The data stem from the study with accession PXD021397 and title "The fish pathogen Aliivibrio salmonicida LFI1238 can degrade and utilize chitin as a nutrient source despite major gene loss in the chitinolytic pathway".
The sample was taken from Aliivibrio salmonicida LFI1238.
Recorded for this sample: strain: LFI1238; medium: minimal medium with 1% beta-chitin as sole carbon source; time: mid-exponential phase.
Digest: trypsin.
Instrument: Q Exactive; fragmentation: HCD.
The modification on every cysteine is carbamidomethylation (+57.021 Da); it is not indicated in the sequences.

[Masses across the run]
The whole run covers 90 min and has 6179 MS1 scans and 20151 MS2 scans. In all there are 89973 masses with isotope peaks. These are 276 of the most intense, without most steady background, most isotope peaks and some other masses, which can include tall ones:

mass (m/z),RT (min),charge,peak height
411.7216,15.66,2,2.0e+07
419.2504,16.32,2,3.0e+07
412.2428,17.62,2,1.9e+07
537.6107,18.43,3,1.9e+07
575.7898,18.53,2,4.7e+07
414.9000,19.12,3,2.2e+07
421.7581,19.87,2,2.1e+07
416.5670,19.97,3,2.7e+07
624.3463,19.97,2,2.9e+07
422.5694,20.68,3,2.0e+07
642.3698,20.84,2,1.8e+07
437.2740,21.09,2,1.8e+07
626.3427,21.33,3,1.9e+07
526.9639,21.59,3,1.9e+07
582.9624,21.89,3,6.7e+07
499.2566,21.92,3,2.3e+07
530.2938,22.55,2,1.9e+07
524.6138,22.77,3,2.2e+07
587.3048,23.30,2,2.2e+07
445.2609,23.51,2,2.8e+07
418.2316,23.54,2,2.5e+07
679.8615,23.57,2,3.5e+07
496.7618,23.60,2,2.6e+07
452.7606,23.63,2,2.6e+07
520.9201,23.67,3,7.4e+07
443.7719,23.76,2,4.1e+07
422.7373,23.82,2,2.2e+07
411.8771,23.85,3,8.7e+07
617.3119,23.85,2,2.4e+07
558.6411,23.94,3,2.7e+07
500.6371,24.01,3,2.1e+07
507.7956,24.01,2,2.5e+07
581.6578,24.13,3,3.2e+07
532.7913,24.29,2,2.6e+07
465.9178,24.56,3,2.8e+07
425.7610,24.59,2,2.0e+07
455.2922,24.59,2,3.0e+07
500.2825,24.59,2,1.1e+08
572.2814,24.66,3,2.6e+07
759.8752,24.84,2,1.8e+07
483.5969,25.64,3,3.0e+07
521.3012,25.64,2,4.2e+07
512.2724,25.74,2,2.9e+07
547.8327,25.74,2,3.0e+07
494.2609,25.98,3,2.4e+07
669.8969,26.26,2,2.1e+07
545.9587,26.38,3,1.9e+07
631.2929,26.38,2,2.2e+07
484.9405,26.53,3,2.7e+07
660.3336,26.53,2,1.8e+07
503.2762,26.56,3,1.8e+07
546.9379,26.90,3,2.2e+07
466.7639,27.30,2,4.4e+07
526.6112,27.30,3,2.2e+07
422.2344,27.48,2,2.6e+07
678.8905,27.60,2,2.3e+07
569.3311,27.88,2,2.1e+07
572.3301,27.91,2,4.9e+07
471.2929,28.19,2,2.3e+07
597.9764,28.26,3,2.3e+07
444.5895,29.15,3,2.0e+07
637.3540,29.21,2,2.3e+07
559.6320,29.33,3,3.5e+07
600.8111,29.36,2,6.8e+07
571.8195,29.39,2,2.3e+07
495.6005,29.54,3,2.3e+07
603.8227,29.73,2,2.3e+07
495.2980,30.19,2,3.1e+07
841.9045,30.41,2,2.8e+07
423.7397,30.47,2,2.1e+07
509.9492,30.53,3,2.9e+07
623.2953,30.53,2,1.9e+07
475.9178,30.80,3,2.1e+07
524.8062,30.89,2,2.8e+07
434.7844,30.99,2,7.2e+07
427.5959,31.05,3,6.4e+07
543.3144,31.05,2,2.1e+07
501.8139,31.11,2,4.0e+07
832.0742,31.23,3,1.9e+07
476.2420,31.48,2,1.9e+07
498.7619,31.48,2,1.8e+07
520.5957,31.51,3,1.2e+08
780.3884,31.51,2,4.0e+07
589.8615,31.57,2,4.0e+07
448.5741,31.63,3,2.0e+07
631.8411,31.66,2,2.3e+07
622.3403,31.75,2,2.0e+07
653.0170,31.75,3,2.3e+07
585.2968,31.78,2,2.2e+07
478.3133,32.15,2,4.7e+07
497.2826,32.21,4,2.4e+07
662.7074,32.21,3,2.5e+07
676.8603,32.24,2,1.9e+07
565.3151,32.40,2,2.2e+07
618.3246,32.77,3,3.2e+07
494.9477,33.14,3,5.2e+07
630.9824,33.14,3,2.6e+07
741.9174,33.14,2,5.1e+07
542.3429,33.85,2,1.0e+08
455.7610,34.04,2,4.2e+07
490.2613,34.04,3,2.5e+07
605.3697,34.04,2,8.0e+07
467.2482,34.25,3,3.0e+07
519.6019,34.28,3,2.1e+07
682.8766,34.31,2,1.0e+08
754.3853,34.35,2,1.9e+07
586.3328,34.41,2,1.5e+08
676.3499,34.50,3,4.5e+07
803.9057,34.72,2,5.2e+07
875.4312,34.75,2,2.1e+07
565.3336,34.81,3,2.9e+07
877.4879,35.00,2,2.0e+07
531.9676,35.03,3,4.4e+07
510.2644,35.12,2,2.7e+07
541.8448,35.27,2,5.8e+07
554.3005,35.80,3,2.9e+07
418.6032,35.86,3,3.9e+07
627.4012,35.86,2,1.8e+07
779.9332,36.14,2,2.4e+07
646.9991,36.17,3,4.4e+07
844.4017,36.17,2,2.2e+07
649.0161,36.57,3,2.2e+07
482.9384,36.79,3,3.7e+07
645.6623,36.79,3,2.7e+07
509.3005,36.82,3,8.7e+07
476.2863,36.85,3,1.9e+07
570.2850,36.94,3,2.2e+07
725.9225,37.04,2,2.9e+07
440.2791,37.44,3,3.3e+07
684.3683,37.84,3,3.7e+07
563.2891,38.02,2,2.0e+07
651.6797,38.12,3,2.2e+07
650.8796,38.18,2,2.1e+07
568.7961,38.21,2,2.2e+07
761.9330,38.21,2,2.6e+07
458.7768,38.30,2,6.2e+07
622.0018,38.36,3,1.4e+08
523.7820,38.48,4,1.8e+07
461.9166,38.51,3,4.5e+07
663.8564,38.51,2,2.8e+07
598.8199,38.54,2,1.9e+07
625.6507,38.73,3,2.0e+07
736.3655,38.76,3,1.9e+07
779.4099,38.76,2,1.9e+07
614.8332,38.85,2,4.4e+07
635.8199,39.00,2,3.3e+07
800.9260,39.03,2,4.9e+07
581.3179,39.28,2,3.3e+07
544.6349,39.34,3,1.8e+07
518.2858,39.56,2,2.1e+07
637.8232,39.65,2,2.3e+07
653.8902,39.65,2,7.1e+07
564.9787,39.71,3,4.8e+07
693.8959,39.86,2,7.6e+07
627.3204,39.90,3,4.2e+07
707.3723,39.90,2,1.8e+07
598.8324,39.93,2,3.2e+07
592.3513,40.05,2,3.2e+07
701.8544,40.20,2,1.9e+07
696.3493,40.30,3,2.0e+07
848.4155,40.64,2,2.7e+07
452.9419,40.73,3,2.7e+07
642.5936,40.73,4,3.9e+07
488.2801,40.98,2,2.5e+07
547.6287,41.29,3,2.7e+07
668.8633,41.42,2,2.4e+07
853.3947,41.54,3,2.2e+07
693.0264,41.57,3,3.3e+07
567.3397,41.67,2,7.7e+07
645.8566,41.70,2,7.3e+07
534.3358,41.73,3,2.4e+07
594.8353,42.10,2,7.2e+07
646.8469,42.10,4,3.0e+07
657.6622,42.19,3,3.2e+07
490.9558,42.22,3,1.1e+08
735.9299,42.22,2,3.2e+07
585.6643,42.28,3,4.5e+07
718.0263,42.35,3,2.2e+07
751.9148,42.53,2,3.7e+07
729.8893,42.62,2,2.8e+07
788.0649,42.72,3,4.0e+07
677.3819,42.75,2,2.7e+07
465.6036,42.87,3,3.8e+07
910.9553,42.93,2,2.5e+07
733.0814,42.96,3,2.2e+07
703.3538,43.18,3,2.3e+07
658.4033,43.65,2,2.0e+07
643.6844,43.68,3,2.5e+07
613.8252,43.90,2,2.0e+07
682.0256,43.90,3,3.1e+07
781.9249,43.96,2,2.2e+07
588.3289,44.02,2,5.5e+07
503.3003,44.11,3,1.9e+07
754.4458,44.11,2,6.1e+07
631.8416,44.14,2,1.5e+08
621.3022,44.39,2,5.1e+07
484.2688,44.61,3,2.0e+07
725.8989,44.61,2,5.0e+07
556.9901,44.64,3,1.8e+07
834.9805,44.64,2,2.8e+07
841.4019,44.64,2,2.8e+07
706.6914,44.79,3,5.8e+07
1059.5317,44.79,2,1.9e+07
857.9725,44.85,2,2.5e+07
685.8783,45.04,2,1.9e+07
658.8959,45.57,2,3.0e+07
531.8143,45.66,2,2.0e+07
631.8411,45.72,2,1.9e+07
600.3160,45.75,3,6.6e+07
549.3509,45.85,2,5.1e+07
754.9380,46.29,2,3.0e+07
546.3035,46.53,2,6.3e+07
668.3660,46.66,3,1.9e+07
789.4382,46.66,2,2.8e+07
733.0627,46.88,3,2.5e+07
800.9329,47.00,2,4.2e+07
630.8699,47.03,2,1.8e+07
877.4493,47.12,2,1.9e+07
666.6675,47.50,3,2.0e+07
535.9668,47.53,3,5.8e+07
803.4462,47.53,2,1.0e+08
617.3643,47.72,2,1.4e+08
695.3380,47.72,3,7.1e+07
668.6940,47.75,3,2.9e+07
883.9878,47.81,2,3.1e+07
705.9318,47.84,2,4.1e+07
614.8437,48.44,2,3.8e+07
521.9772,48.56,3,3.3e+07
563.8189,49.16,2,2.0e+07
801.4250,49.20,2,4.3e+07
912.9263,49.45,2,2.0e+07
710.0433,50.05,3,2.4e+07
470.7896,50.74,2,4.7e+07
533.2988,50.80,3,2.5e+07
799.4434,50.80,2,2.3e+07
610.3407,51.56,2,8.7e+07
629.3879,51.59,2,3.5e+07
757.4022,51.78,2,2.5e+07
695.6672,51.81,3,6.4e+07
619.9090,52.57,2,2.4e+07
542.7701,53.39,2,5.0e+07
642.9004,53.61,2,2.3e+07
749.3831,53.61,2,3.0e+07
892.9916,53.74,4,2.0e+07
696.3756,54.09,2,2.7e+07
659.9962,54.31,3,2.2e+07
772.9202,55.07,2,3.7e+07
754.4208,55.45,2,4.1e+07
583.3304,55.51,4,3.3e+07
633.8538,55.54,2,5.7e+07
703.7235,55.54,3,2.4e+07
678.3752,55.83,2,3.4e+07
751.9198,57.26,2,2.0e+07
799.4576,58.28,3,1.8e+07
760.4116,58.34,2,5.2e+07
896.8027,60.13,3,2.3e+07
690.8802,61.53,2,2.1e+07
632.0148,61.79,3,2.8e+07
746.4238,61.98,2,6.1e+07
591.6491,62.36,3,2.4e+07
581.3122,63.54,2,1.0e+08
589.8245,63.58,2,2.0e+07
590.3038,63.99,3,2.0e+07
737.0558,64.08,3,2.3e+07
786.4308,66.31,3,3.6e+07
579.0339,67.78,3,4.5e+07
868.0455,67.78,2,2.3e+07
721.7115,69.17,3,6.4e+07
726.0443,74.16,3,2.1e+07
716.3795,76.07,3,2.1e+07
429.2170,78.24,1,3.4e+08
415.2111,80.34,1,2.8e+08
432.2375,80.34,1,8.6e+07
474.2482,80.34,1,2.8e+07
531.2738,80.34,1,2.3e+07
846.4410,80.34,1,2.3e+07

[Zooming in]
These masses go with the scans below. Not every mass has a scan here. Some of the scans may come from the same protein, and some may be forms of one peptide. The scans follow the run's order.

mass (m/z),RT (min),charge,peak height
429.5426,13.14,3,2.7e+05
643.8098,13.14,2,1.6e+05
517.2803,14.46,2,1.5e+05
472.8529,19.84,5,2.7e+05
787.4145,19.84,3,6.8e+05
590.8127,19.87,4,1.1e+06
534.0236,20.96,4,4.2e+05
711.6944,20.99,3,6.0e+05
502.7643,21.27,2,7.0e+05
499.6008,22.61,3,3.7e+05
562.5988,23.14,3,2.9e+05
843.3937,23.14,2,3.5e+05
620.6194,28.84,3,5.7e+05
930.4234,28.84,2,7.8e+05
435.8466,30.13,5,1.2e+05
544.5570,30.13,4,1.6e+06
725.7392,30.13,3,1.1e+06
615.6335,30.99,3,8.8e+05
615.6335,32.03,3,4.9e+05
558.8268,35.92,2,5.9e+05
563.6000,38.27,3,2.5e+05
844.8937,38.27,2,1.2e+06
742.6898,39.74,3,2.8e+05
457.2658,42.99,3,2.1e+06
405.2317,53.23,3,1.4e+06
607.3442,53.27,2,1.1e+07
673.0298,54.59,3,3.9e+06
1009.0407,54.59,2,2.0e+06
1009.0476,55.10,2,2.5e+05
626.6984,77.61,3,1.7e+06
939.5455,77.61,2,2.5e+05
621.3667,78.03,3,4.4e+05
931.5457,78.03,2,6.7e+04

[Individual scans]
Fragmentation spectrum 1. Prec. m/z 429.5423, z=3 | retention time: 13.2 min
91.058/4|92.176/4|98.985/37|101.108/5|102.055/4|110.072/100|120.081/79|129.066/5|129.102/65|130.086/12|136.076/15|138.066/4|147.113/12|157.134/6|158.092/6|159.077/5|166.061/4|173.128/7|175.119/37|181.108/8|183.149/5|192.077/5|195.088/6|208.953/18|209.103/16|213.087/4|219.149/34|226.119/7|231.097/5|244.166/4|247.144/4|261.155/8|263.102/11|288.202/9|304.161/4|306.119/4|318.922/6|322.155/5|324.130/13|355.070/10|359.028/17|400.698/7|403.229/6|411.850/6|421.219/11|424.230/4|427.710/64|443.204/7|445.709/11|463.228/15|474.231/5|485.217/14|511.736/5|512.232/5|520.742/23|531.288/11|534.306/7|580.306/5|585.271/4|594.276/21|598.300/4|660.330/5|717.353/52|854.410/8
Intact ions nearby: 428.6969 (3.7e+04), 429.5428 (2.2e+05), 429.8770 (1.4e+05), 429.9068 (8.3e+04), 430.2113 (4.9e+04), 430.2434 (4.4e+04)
Suggested sequence: VFDAHGEQVER
Confidence in the match: firm
Identified fragments:
102.06  immonium E
110.07  immonium H
120.08  immonium F
158.09  y1-NH3
175.12  y1
181.11  int AH-CO
195.09  int HG
209.10  int AH
219.15  a2
247.14  b2
263.10  int FD
304.16  y2
322.16  y5-NH3^2
324.13  int DAH
403.23  y3
427.71  y7^2
463.23  y8^2
511.74  y9-H2O^2
512.23  y9-NH3^2
520.74  y9^2
531.29  y4
585.27  y10-H2O^2
594.28  y10^2
660.33  y5
717.35  y6
854.41  y7

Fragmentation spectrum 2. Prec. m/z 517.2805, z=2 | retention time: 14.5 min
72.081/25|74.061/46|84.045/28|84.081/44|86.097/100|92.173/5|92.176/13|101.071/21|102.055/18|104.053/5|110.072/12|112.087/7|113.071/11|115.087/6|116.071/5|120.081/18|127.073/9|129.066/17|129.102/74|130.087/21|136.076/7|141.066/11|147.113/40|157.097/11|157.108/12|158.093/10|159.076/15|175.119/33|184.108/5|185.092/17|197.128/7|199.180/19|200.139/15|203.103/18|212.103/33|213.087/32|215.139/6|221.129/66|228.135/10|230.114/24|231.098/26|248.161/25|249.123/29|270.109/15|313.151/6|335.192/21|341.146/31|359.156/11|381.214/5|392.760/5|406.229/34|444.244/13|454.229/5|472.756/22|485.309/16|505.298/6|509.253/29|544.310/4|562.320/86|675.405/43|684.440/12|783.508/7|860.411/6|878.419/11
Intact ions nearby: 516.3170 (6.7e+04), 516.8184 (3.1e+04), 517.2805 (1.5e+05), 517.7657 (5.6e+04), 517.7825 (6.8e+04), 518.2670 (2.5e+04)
Suggested sequence: AGTEIGVASTK
Confidence in the match: firm
Identified fragments:
72.08  immonium V
74.06  immonium T
84.05  immonium E-H2O
84.08  immonium K-NH3
86.10  immonium L/I
101.07  a2
102.06  immonium E
129.07  b2
129.10  y1-H2O
130.09  y1-NH3
141.07  int GT-H2O
147.11  y1
157.10  int GV
159.08  int GT
203.10  int TE-CO
212.10  b3-H2O
213.09  int TE-H2O
228.14  int GVA
230.11  b3
231.10  int TE
248.16  y2
335.19  y3
341.15  b4-H2O
359.16  b4
406.23  y4
444.24  y9-H2O^2
454.23  b5-H2O
472.76  y10-H2O^2
505.30  y5
544.31  y6-H2O
562.32  y6
675.41  y7

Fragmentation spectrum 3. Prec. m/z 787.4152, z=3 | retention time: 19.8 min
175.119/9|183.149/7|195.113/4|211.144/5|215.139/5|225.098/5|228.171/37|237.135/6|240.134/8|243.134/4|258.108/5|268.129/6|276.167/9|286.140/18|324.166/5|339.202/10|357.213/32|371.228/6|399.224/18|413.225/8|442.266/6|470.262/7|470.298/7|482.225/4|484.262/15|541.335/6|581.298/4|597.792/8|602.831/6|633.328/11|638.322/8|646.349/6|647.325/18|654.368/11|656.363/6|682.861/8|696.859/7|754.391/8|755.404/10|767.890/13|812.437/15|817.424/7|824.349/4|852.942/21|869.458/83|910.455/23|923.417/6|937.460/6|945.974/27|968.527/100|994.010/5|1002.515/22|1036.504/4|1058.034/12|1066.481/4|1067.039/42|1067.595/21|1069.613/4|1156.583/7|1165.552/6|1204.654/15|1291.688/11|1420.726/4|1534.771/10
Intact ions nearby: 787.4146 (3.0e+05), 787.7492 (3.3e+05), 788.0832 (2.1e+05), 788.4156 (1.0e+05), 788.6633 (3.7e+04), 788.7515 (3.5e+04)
Suggested sequence: VKELADAVNESHVVGGTGIAHTR
Confidence in the match: firm
Identified fragments:
175.12  y1
211.14  b2-NH3
215.14  int EL-CO
225.10  int SH
228.17  b2
237.14  int HV
243.13  int EL
258.11  int ADA
276.17  y2
286.14  int DAV
324.17  int SHV
339.20  b3-H2O
357.21  b3
371.23  int KEL
413.23  y3
442.27  int KELA
470.30  b4
484.26  y4
541.34  b5
602.83  y12^2
638.32  b12-H2O^2
646.35  y13^2
647.33  b12^2
654.37  y6
656.36  b6
696.86  b13^2
754.39  y22^3
767.89  y15^2
812.44  y8
817.42  y16^2
852.94  y17^2
869.46  y9
910.46  y18^2
937.46  y19-NH3^2
945.97  y19^2
968.53  y10
994.01  y20-NH3^2
1002.52  y20^2
1058.03  y21-H2O^2
1067.04  y21^2
1067.60  y11
1156.58  b11
1204.65  y12
1291.69  y13
1420.73  y14
1534.77  y15

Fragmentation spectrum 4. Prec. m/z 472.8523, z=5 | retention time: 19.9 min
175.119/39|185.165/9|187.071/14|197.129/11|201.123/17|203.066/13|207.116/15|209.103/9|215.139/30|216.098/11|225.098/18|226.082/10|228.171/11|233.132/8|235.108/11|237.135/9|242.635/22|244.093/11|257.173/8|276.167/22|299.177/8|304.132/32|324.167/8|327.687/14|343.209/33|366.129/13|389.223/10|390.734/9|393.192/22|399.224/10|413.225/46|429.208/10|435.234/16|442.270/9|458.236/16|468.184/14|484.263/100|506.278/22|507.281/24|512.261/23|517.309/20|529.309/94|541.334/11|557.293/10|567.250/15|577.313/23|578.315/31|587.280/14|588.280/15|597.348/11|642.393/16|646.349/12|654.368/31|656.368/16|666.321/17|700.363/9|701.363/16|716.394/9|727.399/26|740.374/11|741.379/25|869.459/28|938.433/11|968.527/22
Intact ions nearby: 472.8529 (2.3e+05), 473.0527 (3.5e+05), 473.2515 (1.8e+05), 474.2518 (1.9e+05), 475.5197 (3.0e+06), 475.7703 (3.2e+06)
Same neutral mass as scan 3, in a different charge state and at about the same time. Shared peaks include scan 3's y1, y2, y3, y4, y6, y9, y10 and y13^2.
Suggested sequence: VKELADAVNESHVVGGTGIAHTR
Confidence in the match: firm
Identified fragments:
175.12  y1
207.12  y3^2
216.10  int GGT
228.17  b2
242.64  y4^2
276.17  y2
299.18  y5^2
324.17  int SHV
327.69  y6^2
413.23  y3
435.23  y9^2
468.18  int NESH
484.26  y4
512.26  y15^3
541.33  b5
597.35  y5
646.35  y13^2
654.37  y6
656.37  b6
727.40  b7
869.46  y9
968.53  y10
Probable co-eluting peptide: SDYAISMR, charge 2, m/z 471.72; its peaks: b2 203.07, b3 366.13, y3 393.19, y4 506.28, y5 577.31, y6 740.37

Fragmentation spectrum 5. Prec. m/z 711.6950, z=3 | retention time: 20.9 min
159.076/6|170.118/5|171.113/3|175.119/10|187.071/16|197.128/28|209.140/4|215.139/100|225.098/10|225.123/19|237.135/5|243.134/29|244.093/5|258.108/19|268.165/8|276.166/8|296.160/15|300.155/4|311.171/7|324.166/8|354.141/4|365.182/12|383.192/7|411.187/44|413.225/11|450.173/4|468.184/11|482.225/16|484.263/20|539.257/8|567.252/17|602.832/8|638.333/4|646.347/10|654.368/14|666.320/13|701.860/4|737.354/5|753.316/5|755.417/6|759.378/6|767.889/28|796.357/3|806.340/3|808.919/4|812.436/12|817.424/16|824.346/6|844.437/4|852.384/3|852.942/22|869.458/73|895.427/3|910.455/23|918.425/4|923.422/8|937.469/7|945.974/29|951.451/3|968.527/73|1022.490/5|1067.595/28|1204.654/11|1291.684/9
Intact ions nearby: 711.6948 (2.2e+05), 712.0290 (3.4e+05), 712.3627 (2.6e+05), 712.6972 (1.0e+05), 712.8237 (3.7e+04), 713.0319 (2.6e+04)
Compared with scan 3, the neutral mass is about 227.16 Da lighter. The peaks in common include that scan's y12^2, y13, y13^2, y15^2, y16^2, y17^2, y18^2 and y19^2. Moved by the same mass: scan 3's b4 to 243.13 (b2 here).
Suggested sequence: ELADAVNESHVVGGTGIAHTR
Confidence in the match: firm
Identified fragments:
159.08  int GT
171.11  int AV
175.12  y1
187.07  int AD
209.14  int HV-CO
215.14  a2
225.10  int SH
225.12  b2-H2O
237.14  int HV
243.13  b2
244.09  int NE
258.11  int ADA
276.17  y2
296.16  b3-H2O
300.16  int LAD
324.17  int SHV
354.14  int ESH
411.19  b4-H2O
413.23  y3
468.18  int NESH
482.23  b5-H2O
484.26  y4
602.83  y12^2
646.35  y13^2
654.37  y6
701.86  y14-H2O^2
755.42  y7
759.38  y15-NH3^2
767.89  y15^2
812.44  y8
817.42  y16^2
852.94  y17^2
869.46  y9
910.46  y18^2
937.47  y19-NH3^2
945.97  y19^2
968.53  y10
1067.60  y11
1204.65  y12
1291.68  y13

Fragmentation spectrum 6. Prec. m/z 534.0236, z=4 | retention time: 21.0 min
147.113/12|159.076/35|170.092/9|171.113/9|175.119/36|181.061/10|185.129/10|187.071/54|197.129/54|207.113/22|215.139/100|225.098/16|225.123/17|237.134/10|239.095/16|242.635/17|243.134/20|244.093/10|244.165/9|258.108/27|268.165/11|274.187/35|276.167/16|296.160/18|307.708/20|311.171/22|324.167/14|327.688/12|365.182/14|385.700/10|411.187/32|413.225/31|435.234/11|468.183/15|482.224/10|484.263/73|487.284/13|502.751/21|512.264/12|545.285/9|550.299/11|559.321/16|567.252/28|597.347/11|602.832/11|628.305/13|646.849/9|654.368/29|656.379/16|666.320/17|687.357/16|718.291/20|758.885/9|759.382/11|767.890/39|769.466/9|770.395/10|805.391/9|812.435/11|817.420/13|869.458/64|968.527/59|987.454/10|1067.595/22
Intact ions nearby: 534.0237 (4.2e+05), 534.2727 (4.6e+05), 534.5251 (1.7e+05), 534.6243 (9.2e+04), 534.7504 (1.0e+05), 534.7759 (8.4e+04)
The same neutral mass as scan 5, at another charge and at about the same time. Shared peaks include that scan's y6, y8, y9, y10, y11, y12^2, y15^2 and y16^2.
Suggested sequence: ELADAVNESHVVGGTGIAHTR
Confidence in the match: firm
Identified fragments:
159.08  int GT
171.11  int AV
175.12  y1
185.13  int LA
187.07  int AD
215.14  a2
225.10  int SH
225.12  b2-H2O
237.13  int HV
242.64  y4^2
243.13  b2
244.09  int NE
258.11  int ADA
276.17  y2
296.16  b3-H2O
324.17  int SHV
327.69  y6^2
411.19  b4-H2O
413.23  y3
435.23  y9^2
468.18  int NESH
482.22  b5-H2O
484.26  y4
512.26  y15^3
545.29  y16^3
597.35  y5
602.83  y12^2
654.37  y6
758.89  y15-H2O^2
759.38  y15-NH3^2
767.89  y15^2
812.44  y8
817.42  y16^2
869.46  y9
968.53  y10
1067.60  y11

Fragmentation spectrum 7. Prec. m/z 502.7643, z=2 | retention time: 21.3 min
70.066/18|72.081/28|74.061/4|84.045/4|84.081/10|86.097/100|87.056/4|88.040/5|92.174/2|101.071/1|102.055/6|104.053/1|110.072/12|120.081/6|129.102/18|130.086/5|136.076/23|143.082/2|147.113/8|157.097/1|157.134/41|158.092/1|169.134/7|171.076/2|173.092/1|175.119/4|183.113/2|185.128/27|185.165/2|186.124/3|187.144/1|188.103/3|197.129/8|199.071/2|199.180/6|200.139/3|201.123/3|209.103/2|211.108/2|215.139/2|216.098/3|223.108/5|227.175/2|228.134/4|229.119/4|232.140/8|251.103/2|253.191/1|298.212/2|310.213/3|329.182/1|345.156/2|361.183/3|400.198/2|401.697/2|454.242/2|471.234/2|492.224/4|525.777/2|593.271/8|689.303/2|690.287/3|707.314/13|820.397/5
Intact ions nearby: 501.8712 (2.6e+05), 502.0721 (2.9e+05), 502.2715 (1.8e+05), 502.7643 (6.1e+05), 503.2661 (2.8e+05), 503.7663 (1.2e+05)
Suggested sequence: ALINTMEGR
Confidence in the match: firm
Identified fragments:
74.06  immonium T
84.05  immonium E-H2O
86.10  immonium L/I
87.06  immonium N
102.06  immonium E
104.05  immonium M
157.13  a2
158.09  y1-NH3
175.12  y1
185.13  b2
188.10  int NT-CO
199.18  int LI-CO
200.14  int IN-CO
216.10  int NT
227.18  int LI
228.13  int IN
232.14  y2
298.21  b3
329.18  int INT
345.16  y6-H2O^2
361.18  y3
401.70  y7-H2O^2
492.22  y4
593.27  y5
689.30  y6-H2O
690.29  y6-NH3
707.31  y6
820.40  y7

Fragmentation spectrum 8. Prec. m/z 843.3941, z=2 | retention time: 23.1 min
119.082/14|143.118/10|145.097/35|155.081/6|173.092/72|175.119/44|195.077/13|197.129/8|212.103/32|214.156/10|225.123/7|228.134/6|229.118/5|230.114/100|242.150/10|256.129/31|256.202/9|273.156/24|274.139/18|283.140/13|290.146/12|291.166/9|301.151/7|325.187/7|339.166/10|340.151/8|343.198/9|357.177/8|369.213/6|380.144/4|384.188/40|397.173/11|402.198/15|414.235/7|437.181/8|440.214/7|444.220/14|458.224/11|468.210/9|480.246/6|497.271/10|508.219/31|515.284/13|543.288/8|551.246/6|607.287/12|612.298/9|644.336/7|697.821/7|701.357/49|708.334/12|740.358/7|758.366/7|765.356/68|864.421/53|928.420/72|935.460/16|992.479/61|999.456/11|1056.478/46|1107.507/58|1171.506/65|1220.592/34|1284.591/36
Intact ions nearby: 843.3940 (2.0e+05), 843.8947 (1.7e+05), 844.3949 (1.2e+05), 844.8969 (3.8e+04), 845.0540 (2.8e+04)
Suggested sequence: TATQLDGAYGTVAM[+15.9949]DR
Confidence in the match: firm
Identified fragments:
145.10  a2
155.08  b2-H2O
173.09  b2
175.12  y1
212.10  int TQ-H2O
214.16  int QL-CO
229.12  int LD
230.11  int TQ
242.15  int QL
256.13  b3-H2O
274.14  b3
283.14  int ATQ-H2O
290.15  y2
301.15  int ATQ
325.19  int TQL-H2O
343.20  int TQL
357.18  int QLD
384.19  b4-H2O
402.20  b4
414.24  int ATQL
437.18  y3
444.22  y4-CH4SO
458.22  int TQLD
497.27  b5-H2O
508.22  y4
515.28  b5
543.29  y5-CH4SO
607.29  y5
612.30  b6-H2O
644.34  y6-CH4SO
697.82  y13-H2O^2
701.36  y7-CH4SO
708.33  y6
740.36  b8-H2O
758.37  b8
765.36  y7
864.42  y8-CH4SO
928.42  y8
935.46  y9-CH4SO
992.48  y10-CH4SO
999.46  y9
1056.48  y10
1107.51  y11-CH4SO
1171.51  y11
1220.59  y12-CH4SO
1284.59  y12

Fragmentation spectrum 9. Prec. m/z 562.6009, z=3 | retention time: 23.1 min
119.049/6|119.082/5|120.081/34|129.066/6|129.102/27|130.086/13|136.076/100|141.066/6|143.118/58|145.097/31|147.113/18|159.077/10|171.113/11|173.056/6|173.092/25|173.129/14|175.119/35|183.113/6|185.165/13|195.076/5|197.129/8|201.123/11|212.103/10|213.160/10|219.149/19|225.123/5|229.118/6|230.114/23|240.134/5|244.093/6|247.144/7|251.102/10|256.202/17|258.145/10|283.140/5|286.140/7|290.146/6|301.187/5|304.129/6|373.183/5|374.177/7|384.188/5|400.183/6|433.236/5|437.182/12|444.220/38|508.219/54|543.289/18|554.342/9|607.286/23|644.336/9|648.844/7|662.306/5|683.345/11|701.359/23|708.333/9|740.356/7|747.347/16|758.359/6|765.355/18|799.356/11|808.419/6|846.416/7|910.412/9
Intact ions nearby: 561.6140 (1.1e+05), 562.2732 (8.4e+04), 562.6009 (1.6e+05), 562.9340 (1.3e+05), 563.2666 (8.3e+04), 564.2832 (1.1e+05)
The same neutral mass as scan 8, at another charge and at about the same time. Recurring here: scan 8's b2, y1, y2, y3, y4, y5, y6 and y7.
Suggested sequence: TATQLDGAYGTVAM[+15.9949]DR
Confidence in the match: firm
Identified fragments:
136.08  immonium Y
145.10  a2
173.09  b2
175.12  y1
240.13  int GTV-H2O
244.09  int DGA
258.15  int GTV
286.14  int LDG
290.15  y2
373.18  y3-CH4SO
374.18  y7-H2O^2
384.19  b4-H2O
437.18  y3
444.22  y4-CH4SO
508.22  y4
543.29  y5-CH4SO
607.29  y5
644.34  y6-CH4SO
701.36  y7-CH4SO
708.33  y6
740.36  b8-H2O
747.35  y7-H2O
765.36  y7
910.41  y8-H2O

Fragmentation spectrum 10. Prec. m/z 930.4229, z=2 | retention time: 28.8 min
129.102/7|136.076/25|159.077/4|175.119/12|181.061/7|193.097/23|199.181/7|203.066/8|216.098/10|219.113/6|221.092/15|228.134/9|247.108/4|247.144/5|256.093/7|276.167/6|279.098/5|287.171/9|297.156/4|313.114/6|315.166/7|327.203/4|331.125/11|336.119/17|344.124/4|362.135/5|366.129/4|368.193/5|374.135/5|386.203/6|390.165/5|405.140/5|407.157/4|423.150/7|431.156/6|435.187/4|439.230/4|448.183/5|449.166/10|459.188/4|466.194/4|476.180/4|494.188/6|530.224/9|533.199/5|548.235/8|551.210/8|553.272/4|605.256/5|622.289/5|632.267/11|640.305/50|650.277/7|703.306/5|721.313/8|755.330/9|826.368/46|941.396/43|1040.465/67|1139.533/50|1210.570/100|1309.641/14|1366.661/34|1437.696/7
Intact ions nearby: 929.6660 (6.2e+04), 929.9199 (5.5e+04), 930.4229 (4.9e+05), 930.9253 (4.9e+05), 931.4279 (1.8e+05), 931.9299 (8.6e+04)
Suggested sequence: GYDSAGVAVVDADSNYTR
Confidence in the match: firm
Identified fragments:
136.08  immonium Y
159.08  int SA
175.12  y1
193.10  a2
203.07  int DS
216.10  int SAG
221.09  b2
228.13  int AGV
276.17  y2
279.10  int YD
315.17  int SAGV
327.20  int GVAV
331.13  int DSAG
336.12  b3
366.13  int YDS
405.14  b4-H2O
423.15  b4
439.23  y3
466.19  a5
476.18  b5-H2O
494.19  b5
533.20  b6-H2O
551.21  b6
553.27  y4
622.29  y5-H2O
632.27  b7-H2O
640.31  y5
650.28  b7
703.31  b8-H2O
721.31  b8
755.33  y6
826.37  y7
941.40  y8
1040.47  y9
1139.53  y10
1210.57  y11
1309.64  y12
1366.66  y13
1437.70  y14

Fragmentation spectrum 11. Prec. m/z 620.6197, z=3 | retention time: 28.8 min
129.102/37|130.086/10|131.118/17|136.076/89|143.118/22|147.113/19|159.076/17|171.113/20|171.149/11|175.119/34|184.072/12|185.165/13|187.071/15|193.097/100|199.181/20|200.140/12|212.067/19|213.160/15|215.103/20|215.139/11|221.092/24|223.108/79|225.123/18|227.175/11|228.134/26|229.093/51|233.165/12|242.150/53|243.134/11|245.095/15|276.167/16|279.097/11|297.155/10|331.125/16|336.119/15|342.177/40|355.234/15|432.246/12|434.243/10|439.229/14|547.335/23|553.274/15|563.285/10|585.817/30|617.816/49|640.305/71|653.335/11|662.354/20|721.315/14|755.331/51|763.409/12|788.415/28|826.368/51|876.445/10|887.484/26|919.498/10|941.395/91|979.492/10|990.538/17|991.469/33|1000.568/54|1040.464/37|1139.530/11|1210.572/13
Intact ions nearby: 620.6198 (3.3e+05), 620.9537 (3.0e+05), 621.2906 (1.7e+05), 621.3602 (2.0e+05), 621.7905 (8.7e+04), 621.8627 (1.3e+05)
Same neutral mass as scan 10, at another charge and at about the same time. Recurring here: that scan's y4, y5, y6, y7, y8, y9, y10 and y11.
Suggested sequence: GYDSAGVAVVDADSNYTR
Confidence in the match: firm
Identified fragments:
136.08  immonium Y
175.12  y1
193.10  a2
221.09  b2
228.13  int AGV
276.17  y2
331.13  int DSAG
336.12  b3
439.23  y3
553.27  y4
640.31  y5
721.32  b8
755.33  y6
826.37  y7
941.40  y8
1040.46  y9
1139.53  y10
1210.57  y11
Probable co-eluting peptide: LQLVEQVGEVK, charge 2, m/z 621.36; its peaks: y1 147.11, b2 242.15, b3 355.23, y4 432.25, y7 788.42, y8 887.48, y9 1000.57

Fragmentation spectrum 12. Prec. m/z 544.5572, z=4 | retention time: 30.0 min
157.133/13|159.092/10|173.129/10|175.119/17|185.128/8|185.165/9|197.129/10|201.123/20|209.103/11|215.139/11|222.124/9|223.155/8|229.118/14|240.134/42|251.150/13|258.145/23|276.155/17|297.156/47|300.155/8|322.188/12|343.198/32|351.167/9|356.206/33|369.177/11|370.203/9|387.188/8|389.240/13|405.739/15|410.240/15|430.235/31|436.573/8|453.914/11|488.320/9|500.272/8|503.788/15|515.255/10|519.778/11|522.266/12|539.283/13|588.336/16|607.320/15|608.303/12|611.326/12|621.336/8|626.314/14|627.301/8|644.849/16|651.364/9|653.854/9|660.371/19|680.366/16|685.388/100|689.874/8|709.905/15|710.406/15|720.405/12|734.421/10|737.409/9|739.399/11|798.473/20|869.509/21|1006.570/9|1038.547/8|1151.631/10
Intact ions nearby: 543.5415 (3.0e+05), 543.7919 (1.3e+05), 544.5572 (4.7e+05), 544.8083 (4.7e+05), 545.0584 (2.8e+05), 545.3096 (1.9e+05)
Suggested sequence: EKEKEIVEALHALPAQIEK
Confidence in the match: firm
Identified fragments:
157.13  int AL-CO
185.13  int AL
201.12  int VE-CO
209.10  int HA
223.16  int LH-CO
229.12  int VE
240.13  b2-H2O
251.15  int LH
258.15  b2
276.16  y2
297.16  int PAQ
300.16  int VEA
322.19  int ALH
343.20  y6^2
369.18  b3-H2O
370.20  b6-H2O^2
387.19  b3
389.24  y3
410.24  int LPAQ
500.27  y4-NH3
503.79  y9^2
519.78  b9-H2O^2
539.28  int PAQIE
588.34  y5
626.31  b5-H2O
627.30  b5-NH3
644.85  b11-H2O^2
651.36  y12-H2O^2
653.85  b11^2
660.37  y12^2
680.37  b12-H2O^2
685.39  y6
709.91  y13^2
710.41  y13^2 M+1
739.40  b6-H2O
798.47  y7
869.51  y8
1006.57  y9
1038.55  b9-H2O
1151.63  b10-H2O

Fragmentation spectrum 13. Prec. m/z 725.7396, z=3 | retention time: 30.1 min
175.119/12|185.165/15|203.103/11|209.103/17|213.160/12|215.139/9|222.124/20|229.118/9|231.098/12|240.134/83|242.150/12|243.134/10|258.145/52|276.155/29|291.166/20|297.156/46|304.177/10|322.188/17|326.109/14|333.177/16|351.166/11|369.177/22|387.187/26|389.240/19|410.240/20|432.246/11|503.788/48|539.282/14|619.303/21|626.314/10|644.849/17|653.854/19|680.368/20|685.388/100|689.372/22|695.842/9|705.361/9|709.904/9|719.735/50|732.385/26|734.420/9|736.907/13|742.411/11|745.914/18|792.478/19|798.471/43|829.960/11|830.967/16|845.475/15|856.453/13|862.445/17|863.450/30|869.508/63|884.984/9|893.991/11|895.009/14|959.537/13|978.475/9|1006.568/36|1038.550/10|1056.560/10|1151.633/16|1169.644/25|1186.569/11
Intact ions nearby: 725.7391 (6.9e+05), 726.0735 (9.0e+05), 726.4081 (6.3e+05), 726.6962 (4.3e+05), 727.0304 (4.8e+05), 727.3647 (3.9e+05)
The same neutral mass as scan 12, at another charge and at about the same time. Recurring here: that scan's y2, y3, y6, y7, y8, y9, y9^2 and y13^2.
Suggested sequence: EKEKEIVEALHALPAQIEK
Confidence in the match: firm
Identified fragments:
185.17  int IV-CO
209.10  int HA
213.16  int IV
215.14  int EI-CO
229.12  int VE
240.13  b2-H2O
242.15  int QI
243.13  int EI
258.15  b2
276.16  y2
297.16  int PAQ
322.19  int ALH
369.18  b3-H2O
387.19  b3
389.24  y3
410.24  int LPAQ
503.79  y9^2
539.28  int PAQIE
626.31  b5-H2O
644.85  b11-H2O^2
653.85  b11^2
680.37  b12-H2O^2
685.39  y6
689.37  b12^2
709.90  y13^2
719.74  p-H2O^3
736.91  b13-H2O^2
745.91  b13^2
798.47  y7
829.96  b15^2
830.97  y15^2
869.51  y8
884.98  b16-H2O^2
893.99  b16^2
895.01  y16^2
959.54  y17^2
1006.57  y9
1038.55  b9-H2O
1056.56  b9
1151.63  b10-H2O
1169.64  b10
Probable co-eluting peptide: TELRLENQSDM[+15.9949]LIDNVSGK, charge 3, m/z 726.70; its peaks: b2 231.10, y3 291.17, y6 619.30, y7 732.39, b6 742.41, y8 845.48, b7 856.45, b10 1186.57

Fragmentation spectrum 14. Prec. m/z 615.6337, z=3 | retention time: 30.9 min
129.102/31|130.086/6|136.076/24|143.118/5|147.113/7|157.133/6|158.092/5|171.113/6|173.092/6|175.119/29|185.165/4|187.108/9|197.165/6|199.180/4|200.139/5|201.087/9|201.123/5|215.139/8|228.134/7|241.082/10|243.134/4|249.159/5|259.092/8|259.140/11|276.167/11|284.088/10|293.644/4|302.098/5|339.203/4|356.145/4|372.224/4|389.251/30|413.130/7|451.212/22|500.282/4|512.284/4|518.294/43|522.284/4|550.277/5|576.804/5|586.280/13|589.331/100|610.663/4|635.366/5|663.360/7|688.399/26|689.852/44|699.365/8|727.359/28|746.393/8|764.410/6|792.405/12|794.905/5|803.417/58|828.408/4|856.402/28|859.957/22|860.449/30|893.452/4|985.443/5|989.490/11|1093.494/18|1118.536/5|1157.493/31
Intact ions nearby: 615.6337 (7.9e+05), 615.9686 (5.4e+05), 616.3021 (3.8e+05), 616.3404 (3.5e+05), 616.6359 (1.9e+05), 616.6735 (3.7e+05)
Suggested sequence: RFM[+15.9949]YLEEGDVAEITR
Confidence in the match: firm
Identified fragments:
136.08  immonium Y
143.12  int VA-CO
158.09  y1-NH3
171.11  int VA
173.09  int AE-CO
175.12  y1
201.09  int AE
215.14  int IT
241.08  int EE-H2O
243.13  int LE
259.09  int EE
259.14  y2-NH3
276.17  y2
284.09  int EGD-H2O
302.10  int EGD
372.22  y3-NH3
389.25  y3
451.21  b3
500.28  y4-H2O
518.29  y4
550.28  b4-CH4SO
589.33  y5
663.36  b5-CH4SO
688.40  y6
699.37  a5
727.36  b5
792.41  b6-CH4SO
828.41  a6
856.40  b6
860.45  y8
985.44  b7
989.49  y9
1093.49  b9-CH4SO
1118.54  y10
1157.49  b9

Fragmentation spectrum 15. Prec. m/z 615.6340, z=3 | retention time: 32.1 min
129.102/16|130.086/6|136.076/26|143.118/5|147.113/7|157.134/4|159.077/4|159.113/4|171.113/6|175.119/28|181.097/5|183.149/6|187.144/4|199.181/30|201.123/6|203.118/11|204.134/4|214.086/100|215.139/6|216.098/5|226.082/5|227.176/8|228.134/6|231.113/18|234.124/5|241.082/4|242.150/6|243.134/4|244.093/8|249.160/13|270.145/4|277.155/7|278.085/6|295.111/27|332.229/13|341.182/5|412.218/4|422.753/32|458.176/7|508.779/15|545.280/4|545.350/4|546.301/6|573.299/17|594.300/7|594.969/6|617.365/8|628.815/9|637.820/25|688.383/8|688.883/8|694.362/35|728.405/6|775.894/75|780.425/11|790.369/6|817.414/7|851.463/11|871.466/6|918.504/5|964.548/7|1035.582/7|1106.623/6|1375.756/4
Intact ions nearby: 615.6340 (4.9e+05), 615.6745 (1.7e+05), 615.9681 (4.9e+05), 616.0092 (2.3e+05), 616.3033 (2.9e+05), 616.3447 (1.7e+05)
Suggested sequence: FM[+15.9949]YLEEGDVAEITRR
Confidence in the match: firm
Identified fragments:
136.08  immonium Y
175.12  y1
231.11  b2-CH4SO
295.11  b2
422.75  y7^2
458.18  b3
508.78  y9^2
545.35  y4
573.30  y10^2
594.30  p-CH4SO^3
628.82  y11-H2O^2
637.82  y11^2
694.36  y12^2
728.41  y6-NH3
775.89  y13^2

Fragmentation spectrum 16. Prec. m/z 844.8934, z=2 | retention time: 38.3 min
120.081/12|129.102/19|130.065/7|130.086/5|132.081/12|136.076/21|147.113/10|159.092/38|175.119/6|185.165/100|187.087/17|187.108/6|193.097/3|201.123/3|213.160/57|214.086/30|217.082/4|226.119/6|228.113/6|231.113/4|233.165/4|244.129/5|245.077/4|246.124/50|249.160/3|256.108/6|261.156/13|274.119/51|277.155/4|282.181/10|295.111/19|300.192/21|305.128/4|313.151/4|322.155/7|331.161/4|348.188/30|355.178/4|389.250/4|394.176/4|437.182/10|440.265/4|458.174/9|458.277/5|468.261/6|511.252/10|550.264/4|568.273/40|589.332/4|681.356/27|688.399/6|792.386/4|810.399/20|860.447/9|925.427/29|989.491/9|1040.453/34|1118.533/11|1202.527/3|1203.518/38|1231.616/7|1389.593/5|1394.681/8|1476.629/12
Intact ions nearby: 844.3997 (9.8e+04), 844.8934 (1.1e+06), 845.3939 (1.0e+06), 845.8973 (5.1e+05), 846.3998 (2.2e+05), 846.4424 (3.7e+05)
Against scan 14, the neutral mass is about 156.11 Da lighter. The peaks in common include that scan's y1, y3, y5, y6, y8, y9 and y10. Moved by the same mass: that scan's b3 to 295.11 (b2 here).
Suggested sequence: FM[+15.9949]YLEEGDVAEITR
Confidence in the match: good
Identified fragments:
120.08  immonium F
136.08  immonium Y
175.12  y1
231.11  b2-CH4SO
295.11  b2
389.25  y3
394.18  b3-CH4SO
458.17  b3
589.33  y5
688.40  y6
860.45  y8
989.49  y9
1118.53  y10
1231.62  y11
1394.68  y12

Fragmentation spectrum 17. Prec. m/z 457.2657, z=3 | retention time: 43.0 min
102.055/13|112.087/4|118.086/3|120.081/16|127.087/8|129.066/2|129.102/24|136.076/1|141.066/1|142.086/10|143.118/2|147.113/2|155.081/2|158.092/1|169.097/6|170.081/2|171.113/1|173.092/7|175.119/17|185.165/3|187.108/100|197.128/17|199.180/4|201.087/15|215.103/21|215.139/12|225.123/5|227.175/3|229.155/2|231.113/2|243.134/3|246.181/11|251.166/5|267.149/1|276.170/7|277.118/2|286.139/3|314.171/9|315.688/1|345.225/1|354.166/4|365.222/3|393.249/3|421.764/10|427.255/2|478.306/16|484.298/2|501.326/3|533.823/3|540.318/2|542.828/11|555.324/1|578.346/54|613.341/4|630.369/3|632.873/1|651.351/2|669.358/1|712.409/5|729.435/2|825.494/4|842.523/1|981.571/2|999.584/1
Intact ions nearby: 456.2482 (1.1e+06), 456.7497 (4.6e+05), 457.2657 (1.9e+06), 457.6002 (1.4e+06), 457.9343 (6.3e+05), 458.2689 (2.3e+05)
Suggested sequence: DVAEILVEGLRR
Confidence in the match: firm
Identified fragments:
102.06  immonium E
112.09  immonium R-NH3
143.12  int VA-CO
158.09  y1-NH3
171.11  int VA
173.09  int AE-CO
175.12  y1
187.11  a2
199.18  int IL-CO
201.09  int AE
215.10  b2
215.14  int EI-CO
225.12  int EI-H2O
227.18  int IL
243.13  int EI
251.17  y4^2
286.14  b3
314.17  int AEI
315.69  y5^2
365.22  y6^2
421.76  y7^2
427.26  int AEIL
478.31  y8^2
484.30  y4-NH3
501.33  y4
533.82  y9-H2O^2
542.83  y9^2
578.35  y10^2
613.34  y5-NH3
630.37  y5
712.41  y6-NH3
729.44  y6
825.49  y7-NH3
842.52  y7

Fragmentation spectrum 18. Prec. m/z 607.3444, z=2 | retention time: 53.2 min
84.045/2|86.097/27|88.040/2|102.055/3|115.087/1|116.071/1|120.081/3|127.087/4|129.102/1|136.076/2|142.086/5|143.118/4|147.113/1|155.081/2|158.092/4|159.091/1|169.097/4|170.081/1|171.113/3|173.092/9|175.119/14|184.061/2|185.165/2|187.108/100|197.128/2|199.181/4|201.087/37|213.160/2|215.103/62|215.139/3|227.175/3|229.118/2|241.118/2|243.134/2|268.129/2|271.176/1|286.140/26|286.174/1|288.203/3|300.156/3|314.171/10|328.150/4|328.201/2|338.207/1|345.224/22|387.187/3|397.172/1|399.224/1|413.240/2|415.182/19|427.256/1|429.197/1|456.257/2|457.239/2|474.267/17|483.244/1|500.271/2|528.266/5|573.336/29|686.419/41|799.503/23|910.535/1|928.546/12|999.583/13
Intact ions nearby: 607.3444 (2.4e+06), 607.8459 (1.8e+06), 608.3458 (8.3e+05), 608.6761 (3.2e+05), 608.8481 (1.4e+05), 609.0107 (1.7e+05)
Against scan 17, the neutral mass is about 156.10 Da lighter. Shared peaks include scan 17's b2, b3 and y1. Shifted by that mass: scan 17's y4 to 345.22 (y3 here), y5 to 474.27 (y4 here), y6 to 573.34 (y5 here), y7 to 686.42 (y6 here).
Suggested sequence: DVAEILVEGLR
Confidence in the match: firm
Identified fragments:
84.05  immonium E-H2O
86.10  immonium L/I
88.04  a1
102.06  immonium E
143.12  int VA-CO
158.09  y1-NH3
171.11  int VA
173.09  int AE-CO
175.12  y1
185.17  int LV-CO
187.11  a2
199.18  int IL-CO
201.09  int AE
213.16  int LV
215.10  b2
215.14  int EI-CO
227.18  int IL
229.12  int VE
243.13  int EI
268.13  b3-H2O
271.18  y2-NH3
286.14  b3
288.20  y2
300.16  int VAE
314.17  int AEI
328.20  y3-NH3
345.22  y3
387.19  a4
397.17  b4-H2O
399.22  int LVEG
413.24  int VAEI
415.18  b4
427.26  int AEIL
456.26  y4-H2O
457.24  y4-NH3
474.27  y4
500.27  a5
528.27  b5
573.34  y5
686.42  y6
799.50  y7
910.54  y8-H2O
928.55  y8
999.58  y9

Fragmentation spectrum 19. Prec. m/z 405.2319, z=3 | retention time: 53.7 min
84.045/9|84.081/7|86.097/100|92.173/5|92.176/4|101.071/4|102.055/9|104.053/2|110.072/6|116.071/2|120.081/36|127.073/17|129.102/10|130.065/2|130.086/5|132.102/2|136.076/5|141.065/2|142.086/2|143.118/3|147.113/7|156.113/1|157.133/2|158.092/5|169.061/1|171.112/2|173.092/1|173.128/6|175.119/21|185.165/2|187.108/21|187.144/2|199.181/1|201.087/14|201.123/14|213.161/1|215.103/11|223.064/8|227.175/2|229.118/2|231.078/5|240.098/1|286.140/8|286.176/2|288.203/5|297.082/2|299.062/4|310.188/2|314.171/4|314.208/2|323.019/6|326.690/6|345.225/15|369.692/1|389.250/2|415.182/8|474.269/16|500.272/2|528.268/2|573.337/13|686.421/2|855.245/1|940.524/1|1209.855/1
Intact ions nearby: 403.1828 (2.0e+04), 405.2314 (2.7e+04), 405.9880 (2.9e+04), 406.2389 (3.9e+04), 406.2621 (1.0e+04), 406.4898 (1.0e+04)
The same neutral mass as scan 18, at another charge. The peaks in common include scan 18's b4, b5, y1, y2, y3, y4, y5 and y6.
Suggested sequence: DVAEILVEGLR
Confidence in the match: firm
Identified fragments:
84.05  immonium E-H2O
86.10  immonium L/I
102.06  immonium E
143.12  int VA-CO
158.09  y1-NH3
171.11  int VA
173.09  int AE-CO
175.12  y1
185.17  int LV-CO
187.11  a2
199.18  int IL-CO
201.09  int AE
201.12  int VE-CO
213.16  int LV
215.10  b2
227.18  int IL
229.12  int VE
286.14  b3
288.20  y2
310.19  y8^3
314.17  int AEI
345.23  y3
415.18  b4
474.27  y4
500.27  a5
528.27  b5
573.34  y5
686.42  y6

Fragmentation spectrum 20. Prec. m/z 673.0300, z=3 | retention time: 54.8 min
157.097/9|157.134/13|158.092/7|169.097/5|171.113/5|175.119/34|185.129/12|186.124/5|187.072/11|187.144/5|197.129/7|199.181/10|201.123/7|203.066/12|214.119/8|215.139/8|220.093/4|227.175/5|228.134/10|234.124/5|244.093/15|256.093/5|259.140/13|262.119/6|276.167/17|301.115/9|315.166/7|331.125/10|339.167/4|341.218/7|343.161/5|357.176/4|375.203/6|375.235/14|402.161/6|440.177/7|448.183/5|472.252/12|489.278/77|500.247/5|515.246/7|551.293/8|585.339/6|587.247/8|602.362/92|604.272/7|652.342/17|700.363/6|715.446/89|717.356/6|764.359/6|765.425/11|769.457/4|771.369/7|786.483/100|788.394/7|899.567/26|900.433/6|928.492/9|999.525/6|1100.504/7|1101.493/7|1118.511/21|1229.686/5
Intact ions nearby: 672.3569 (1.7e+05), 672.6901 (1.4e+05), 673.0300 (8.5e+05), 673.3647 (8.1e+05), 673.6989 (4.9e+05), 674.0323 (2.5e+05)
Suggested sequence: GVGENFLASDQLALLNVTR
Confidence in the match: firm
Identified fragments:
157.10  b2
157.13  int LA-CO
158.09  y1-NH3
175.12  y1
185.13  int LA
186.12  a3
187.07  int GE
199.18  int LL-CO
201.12  int VT
203.07  int SD
214.12  b3
227.18  int LL
228.13  int LN
234.12  int NF-CO
244.09  int EN
259.14  y2-NH3
262.12  int NF
276.17  y2
301.12  int GEN
315.17  a4
331.13  int SDQ
341.22  int LLN
343.16  b4
357.18  int DQL
375.20  int NFL
375.24  y3
402.16  int ASDQ
440.18  b5-NH3
448.18  int GENF
472.25  y4-NH3
489.28  y4
585.34  y5-NH3
587.25  b6-NH3
602.36  y5
604.27  b6
715.45  y6
717.36  b7
769.46  y7-NH3
771.37  b8-NH3
786.48  y7
788.39  b8
899.57  y8
1100.50  b11-H2O
1101.49  b11-NH3
1118.51  b11
1229.69  y11

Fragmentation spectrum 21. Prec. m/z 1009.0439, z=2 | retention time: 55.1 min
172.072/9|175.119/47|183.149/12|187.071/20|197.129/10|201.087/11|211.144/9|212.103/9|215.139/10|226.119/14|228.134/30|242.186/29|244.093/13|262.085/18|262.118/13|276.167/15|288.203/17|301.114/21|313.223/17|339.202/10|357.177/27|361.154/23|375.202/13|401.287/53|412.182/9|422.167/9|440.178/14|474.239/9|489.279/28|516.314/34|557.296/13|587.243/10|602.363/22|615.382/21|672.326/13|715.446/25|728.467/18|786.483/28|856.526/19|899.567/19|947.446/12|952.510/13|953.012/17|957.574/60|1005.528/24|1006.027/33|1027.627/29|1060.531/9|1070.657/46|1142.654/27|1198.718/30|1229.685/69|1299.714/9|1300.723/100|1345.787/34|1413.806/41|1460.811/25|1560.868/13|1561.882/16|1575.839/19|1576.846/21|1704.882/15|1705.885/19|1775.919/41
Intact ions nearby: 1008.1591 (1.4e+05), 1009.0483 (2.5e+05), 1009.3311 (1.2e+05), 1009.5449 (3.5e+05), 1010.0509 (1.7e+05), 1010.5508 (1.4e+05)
Same neutral mass as scan 20, at another charge and at about the same time. Recurring here: scan 20's y1, y2, y4, y5, y6, y7, y8 and y11.
Suggested sequence: GVGENFLASDQLALLNVTR
Confidence in the match: firm
Identified fragments:
175.12  y1
276.17  y2
301.11  int GEN
357.18  int DQL
375.20  int NFL
440.18  b5-NH3
489.28  y4
587.24  b6-NH3
602.36  y5
715.45  y6
786.48  y7
899.57  y8
1027.63  y9
1142.65  y10
1229.69  y11
1300.72  y12
1413.81  y13
1560.87  y14
1561.88  y14 M+1
Probable co-eluting peptide: IKAEDDFQLTQLVDILR, charge 2, m/z 1009.05; its peaks: b2 242.19, y2 288.20, b3 313.22, y3 401.29, y4 516.31, b5 557.30, y5 615.38, y6 728.47, y7 856.53, b8 947.45, y8 957.57, b9 1060.53, y9 1070.66, y10 1198.72, y11 1345.79, y12 1460.81, y13 1575.84, y14 1704.88, y15 1775.92

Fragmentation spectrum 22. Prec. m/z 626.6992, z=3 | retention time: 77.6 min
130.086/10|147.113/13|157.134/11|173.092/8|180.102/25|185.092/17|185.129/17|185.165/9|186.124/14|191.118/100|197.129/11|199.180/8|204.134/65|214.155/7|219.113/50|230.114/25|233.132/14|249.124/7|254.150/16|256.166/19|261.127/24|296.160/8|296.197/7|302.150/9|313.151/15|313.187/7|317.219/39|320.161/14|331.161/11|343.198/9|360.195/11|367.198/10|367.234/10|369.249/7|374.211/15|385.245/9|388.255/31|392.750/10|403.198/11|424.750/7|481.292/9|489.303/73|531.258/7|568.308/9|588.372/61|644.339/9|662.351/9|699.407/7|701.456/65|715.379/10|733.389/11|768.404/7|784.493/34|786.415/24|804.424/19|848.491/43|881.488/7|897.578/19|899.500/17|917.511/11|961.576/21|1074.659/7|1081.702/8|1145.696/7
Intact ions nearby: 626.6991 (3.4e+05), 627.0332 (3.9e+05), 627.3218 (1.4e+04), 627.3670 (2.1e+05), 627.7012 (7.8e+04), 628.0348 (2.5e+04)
Suggested sequence: AFTTQLAALLM[+15.9949]LVTALGK
Confidence in the match: firm
Identified fragments:
130.09  y1-NH3
147.11  y1
157.13  int LA-CO
173.09  int TA
185.13  int LA
186.12  y2-H2O
191.12  a2
204.13  y2
219.11  b2
230.11  int TQ
233.13  int LM[+15.9949]-CO
249.12  int FT
256.17  int LAA
261.13  int LM[+15.9949]
302.15  b3-H2O
313.15  int TTQ-H2O
313.19  int QLA
317.22  y3
320.16  b3
331.16  int TTQ
343.20  int TQL
360.20  int M[+15.9949]LV
369.25  int LAAL
374.21  int LLM[+15.9949]
385.25  int LVTA
388.26  y4
392.75  y8-CH4SO^2
403.20  b4-H2O
424.75  y8^2
481.29  y9^2
489.30  y5
531.26  b5-H2O
588.37  y6
644.34  b6-H2O
662.35  b6
701.46  y7
715.38  b7-H2O
733.39  b7
784.49  y8-CH4SO
786.42  b8-H2O
804.42  b8
848.49  y8
897.58  y9-CH4SO
899.50  b9-H2O
917.51  b9
961.58  y9
1074.66  y10
1081.70  y11-CH4SO
1145.70  y11

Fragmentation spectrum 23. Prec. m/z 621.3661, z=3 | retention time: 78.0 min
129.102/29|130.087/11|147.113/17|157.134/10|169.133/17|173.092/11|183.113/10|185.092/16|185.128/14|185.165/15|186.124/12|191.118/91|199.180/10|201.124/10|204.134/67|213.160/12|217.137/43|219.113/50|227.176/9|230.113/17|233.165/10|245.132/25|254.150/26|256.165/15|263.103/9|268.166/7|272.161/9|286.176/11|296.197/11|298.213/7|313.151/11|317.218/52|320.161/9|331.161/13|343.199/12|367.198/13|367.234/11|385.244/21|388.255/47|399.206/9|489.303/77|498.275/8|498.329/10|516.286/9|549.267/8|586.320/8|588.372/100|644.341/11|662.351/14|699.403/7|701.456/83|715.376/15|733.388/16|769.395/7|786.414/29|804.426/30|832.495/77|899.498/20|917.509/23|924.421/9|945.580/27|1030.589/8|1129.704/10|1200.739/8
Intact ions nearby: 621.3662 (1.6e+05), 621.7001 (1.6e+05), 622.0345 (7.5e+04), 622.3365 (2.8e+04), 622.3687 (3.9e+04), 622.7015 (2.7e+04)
Relative to scan 22, the neutral mass is about 16.00 Da lighter. Shared peaks include that scan's b9, y1, y2, y3, y4, y5, y6 and y7. Moved by the same mass: scan 22's y8 to 832.50, y9 to 945.58, y11 to 1129.70.
Suggested sequence: AFTTQLAALLMLVTALGK
Confidence in the match: firm
Identified fragments:
129.10  y1-H2O
130.09  y1-NH3
147.11  y1
157.13  int LA-CO
173.09  int TA
183.11  int VT-H2O
185.13  int LA
185.17  int LV-CO
186.12  y2-H2O
191.12  a2
199.18  int LL-CO
201.12  int VT
204.13  y2
213.16  int LV
217.14  int LM-CO
219.11  b2
227.18  int LL
230.11  int TQ
245.13  int LM
254.15  int VTA-H2O
256.17  int LAA
272.16  int VTA
286.18  y6-NH3^2
298.21  int ALL
313.15  int TTQ-H2O
317.22  y3
320.16  b3
331.16  int TTQ
343.20  int TQL
385.24  int LVTA
388.26  y4
489.30  y5
549.27  b5
588.37  y6
644.34  b6-H2O
662.35  b6
701.46  y7
715.38  b7-H2O
733.39  b7
786.41  b8-H2O
804.43  b8
832.50  y8
899.50  b9-H2O
917.51  b9
945.58  y9
1030.59  b10
1129.70  y11
1200.74  y12

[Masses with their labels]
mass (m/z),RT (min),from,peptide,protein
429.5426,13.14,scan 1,VFDAHGEQVER,glmS
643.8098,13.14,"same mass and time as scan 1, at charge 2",VFDAHGEQVER,glmS
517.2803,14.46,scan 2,AGTEIGVASTK,glmS
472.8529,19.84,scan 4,VKELADAVNESHVVGGTGIAHTR,glmS
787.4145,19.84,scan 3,VKELADAVNESHVVGGTGIAHTR,glmS
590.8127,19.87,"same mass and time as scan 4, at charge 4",VKELADAVNESHVVGGTGIAHTR,glmS
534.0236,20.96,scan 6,ELADAVNESHVVGGTGIAHTR,glmS
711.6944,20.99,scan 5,ELADAVNESHVVGGTGIAHTR,glmS
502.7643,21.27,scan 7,ALINTMEGR,glmS
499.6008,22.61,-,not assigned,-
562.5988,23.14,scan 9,TATQLDGAYGTVAM[+15.9949]DR,glmS
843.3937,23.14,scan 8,TATQLDGAYGTVAM[+15.9949]DR,glmS
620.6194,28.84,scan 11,GYDSAGVAVVDADSNYTR,glmS
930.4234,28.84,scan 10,GYDSAGVAVVDADSNYTR,glmS
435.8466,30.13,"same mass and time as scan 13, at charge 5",EKEKEIVEALHALPAQIEK,glmS
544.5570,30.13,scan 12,EKEKEIVEALHALPAQIEK,glmS
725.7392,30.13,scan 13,EKEKEIVEALHALPAQIEK,glmS
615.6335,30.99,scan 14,RFM[+15.9949]YLEEGDVAEITR,glmS
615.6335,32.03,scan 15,FM[+15.9949]YLEEGDVAEITRR,glmS
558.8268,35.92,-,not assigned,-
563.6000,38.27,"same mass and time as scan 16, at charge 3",FM[+15.9949]YLEEGDVAEITR,glmS
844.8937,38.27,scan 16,FM[+15.9949]YLEEGDVAEITR,glmS
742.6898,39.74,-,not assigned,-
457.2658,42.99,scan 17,DVAEILVEGLRR,glmS
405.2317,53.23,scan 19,DVAEILVEGLR,glmS
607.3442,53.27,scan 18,DVAEILVEGLR,glmS
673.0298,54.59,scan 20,GVGENFLASDQLALLNVTR,glmS
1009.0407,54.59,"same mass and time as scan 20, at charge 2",GVGENFLASDQLALLNVTR,glmS
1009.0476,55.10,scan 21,GVGENFLASDQLALLNVTR,glmS
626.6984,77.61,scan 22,AFTTQLAALLM[+15.9949]LVTALGK,glmS
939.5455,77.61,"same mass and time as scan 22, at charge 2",AFTTQLAALLM[+15.9949]LVTALGK,glmS
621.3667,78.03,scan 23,AFTTQLAALLMLVTALGK,glmS
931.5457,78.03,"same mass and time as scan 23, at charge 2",AFTTQLAALLMLVTALGK,glmS

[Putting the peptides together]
- Scans 1, 2, 3, 4, 5, 6, 7, 8, 9, 10, 11, 12, 13, 14, 15, 16, 17, 18, 19, 20, 21, 22 and 23: 15 peptides of Glutamine--fructose-6-phosphate aminotransferase [isomerizing] (glmS, B6EN88). These scans cover residues 12-23, 28-45, 52-74, 149-164, 184-218, 222-232, 263-271, 394-422 and 430-448 of its 610 residues.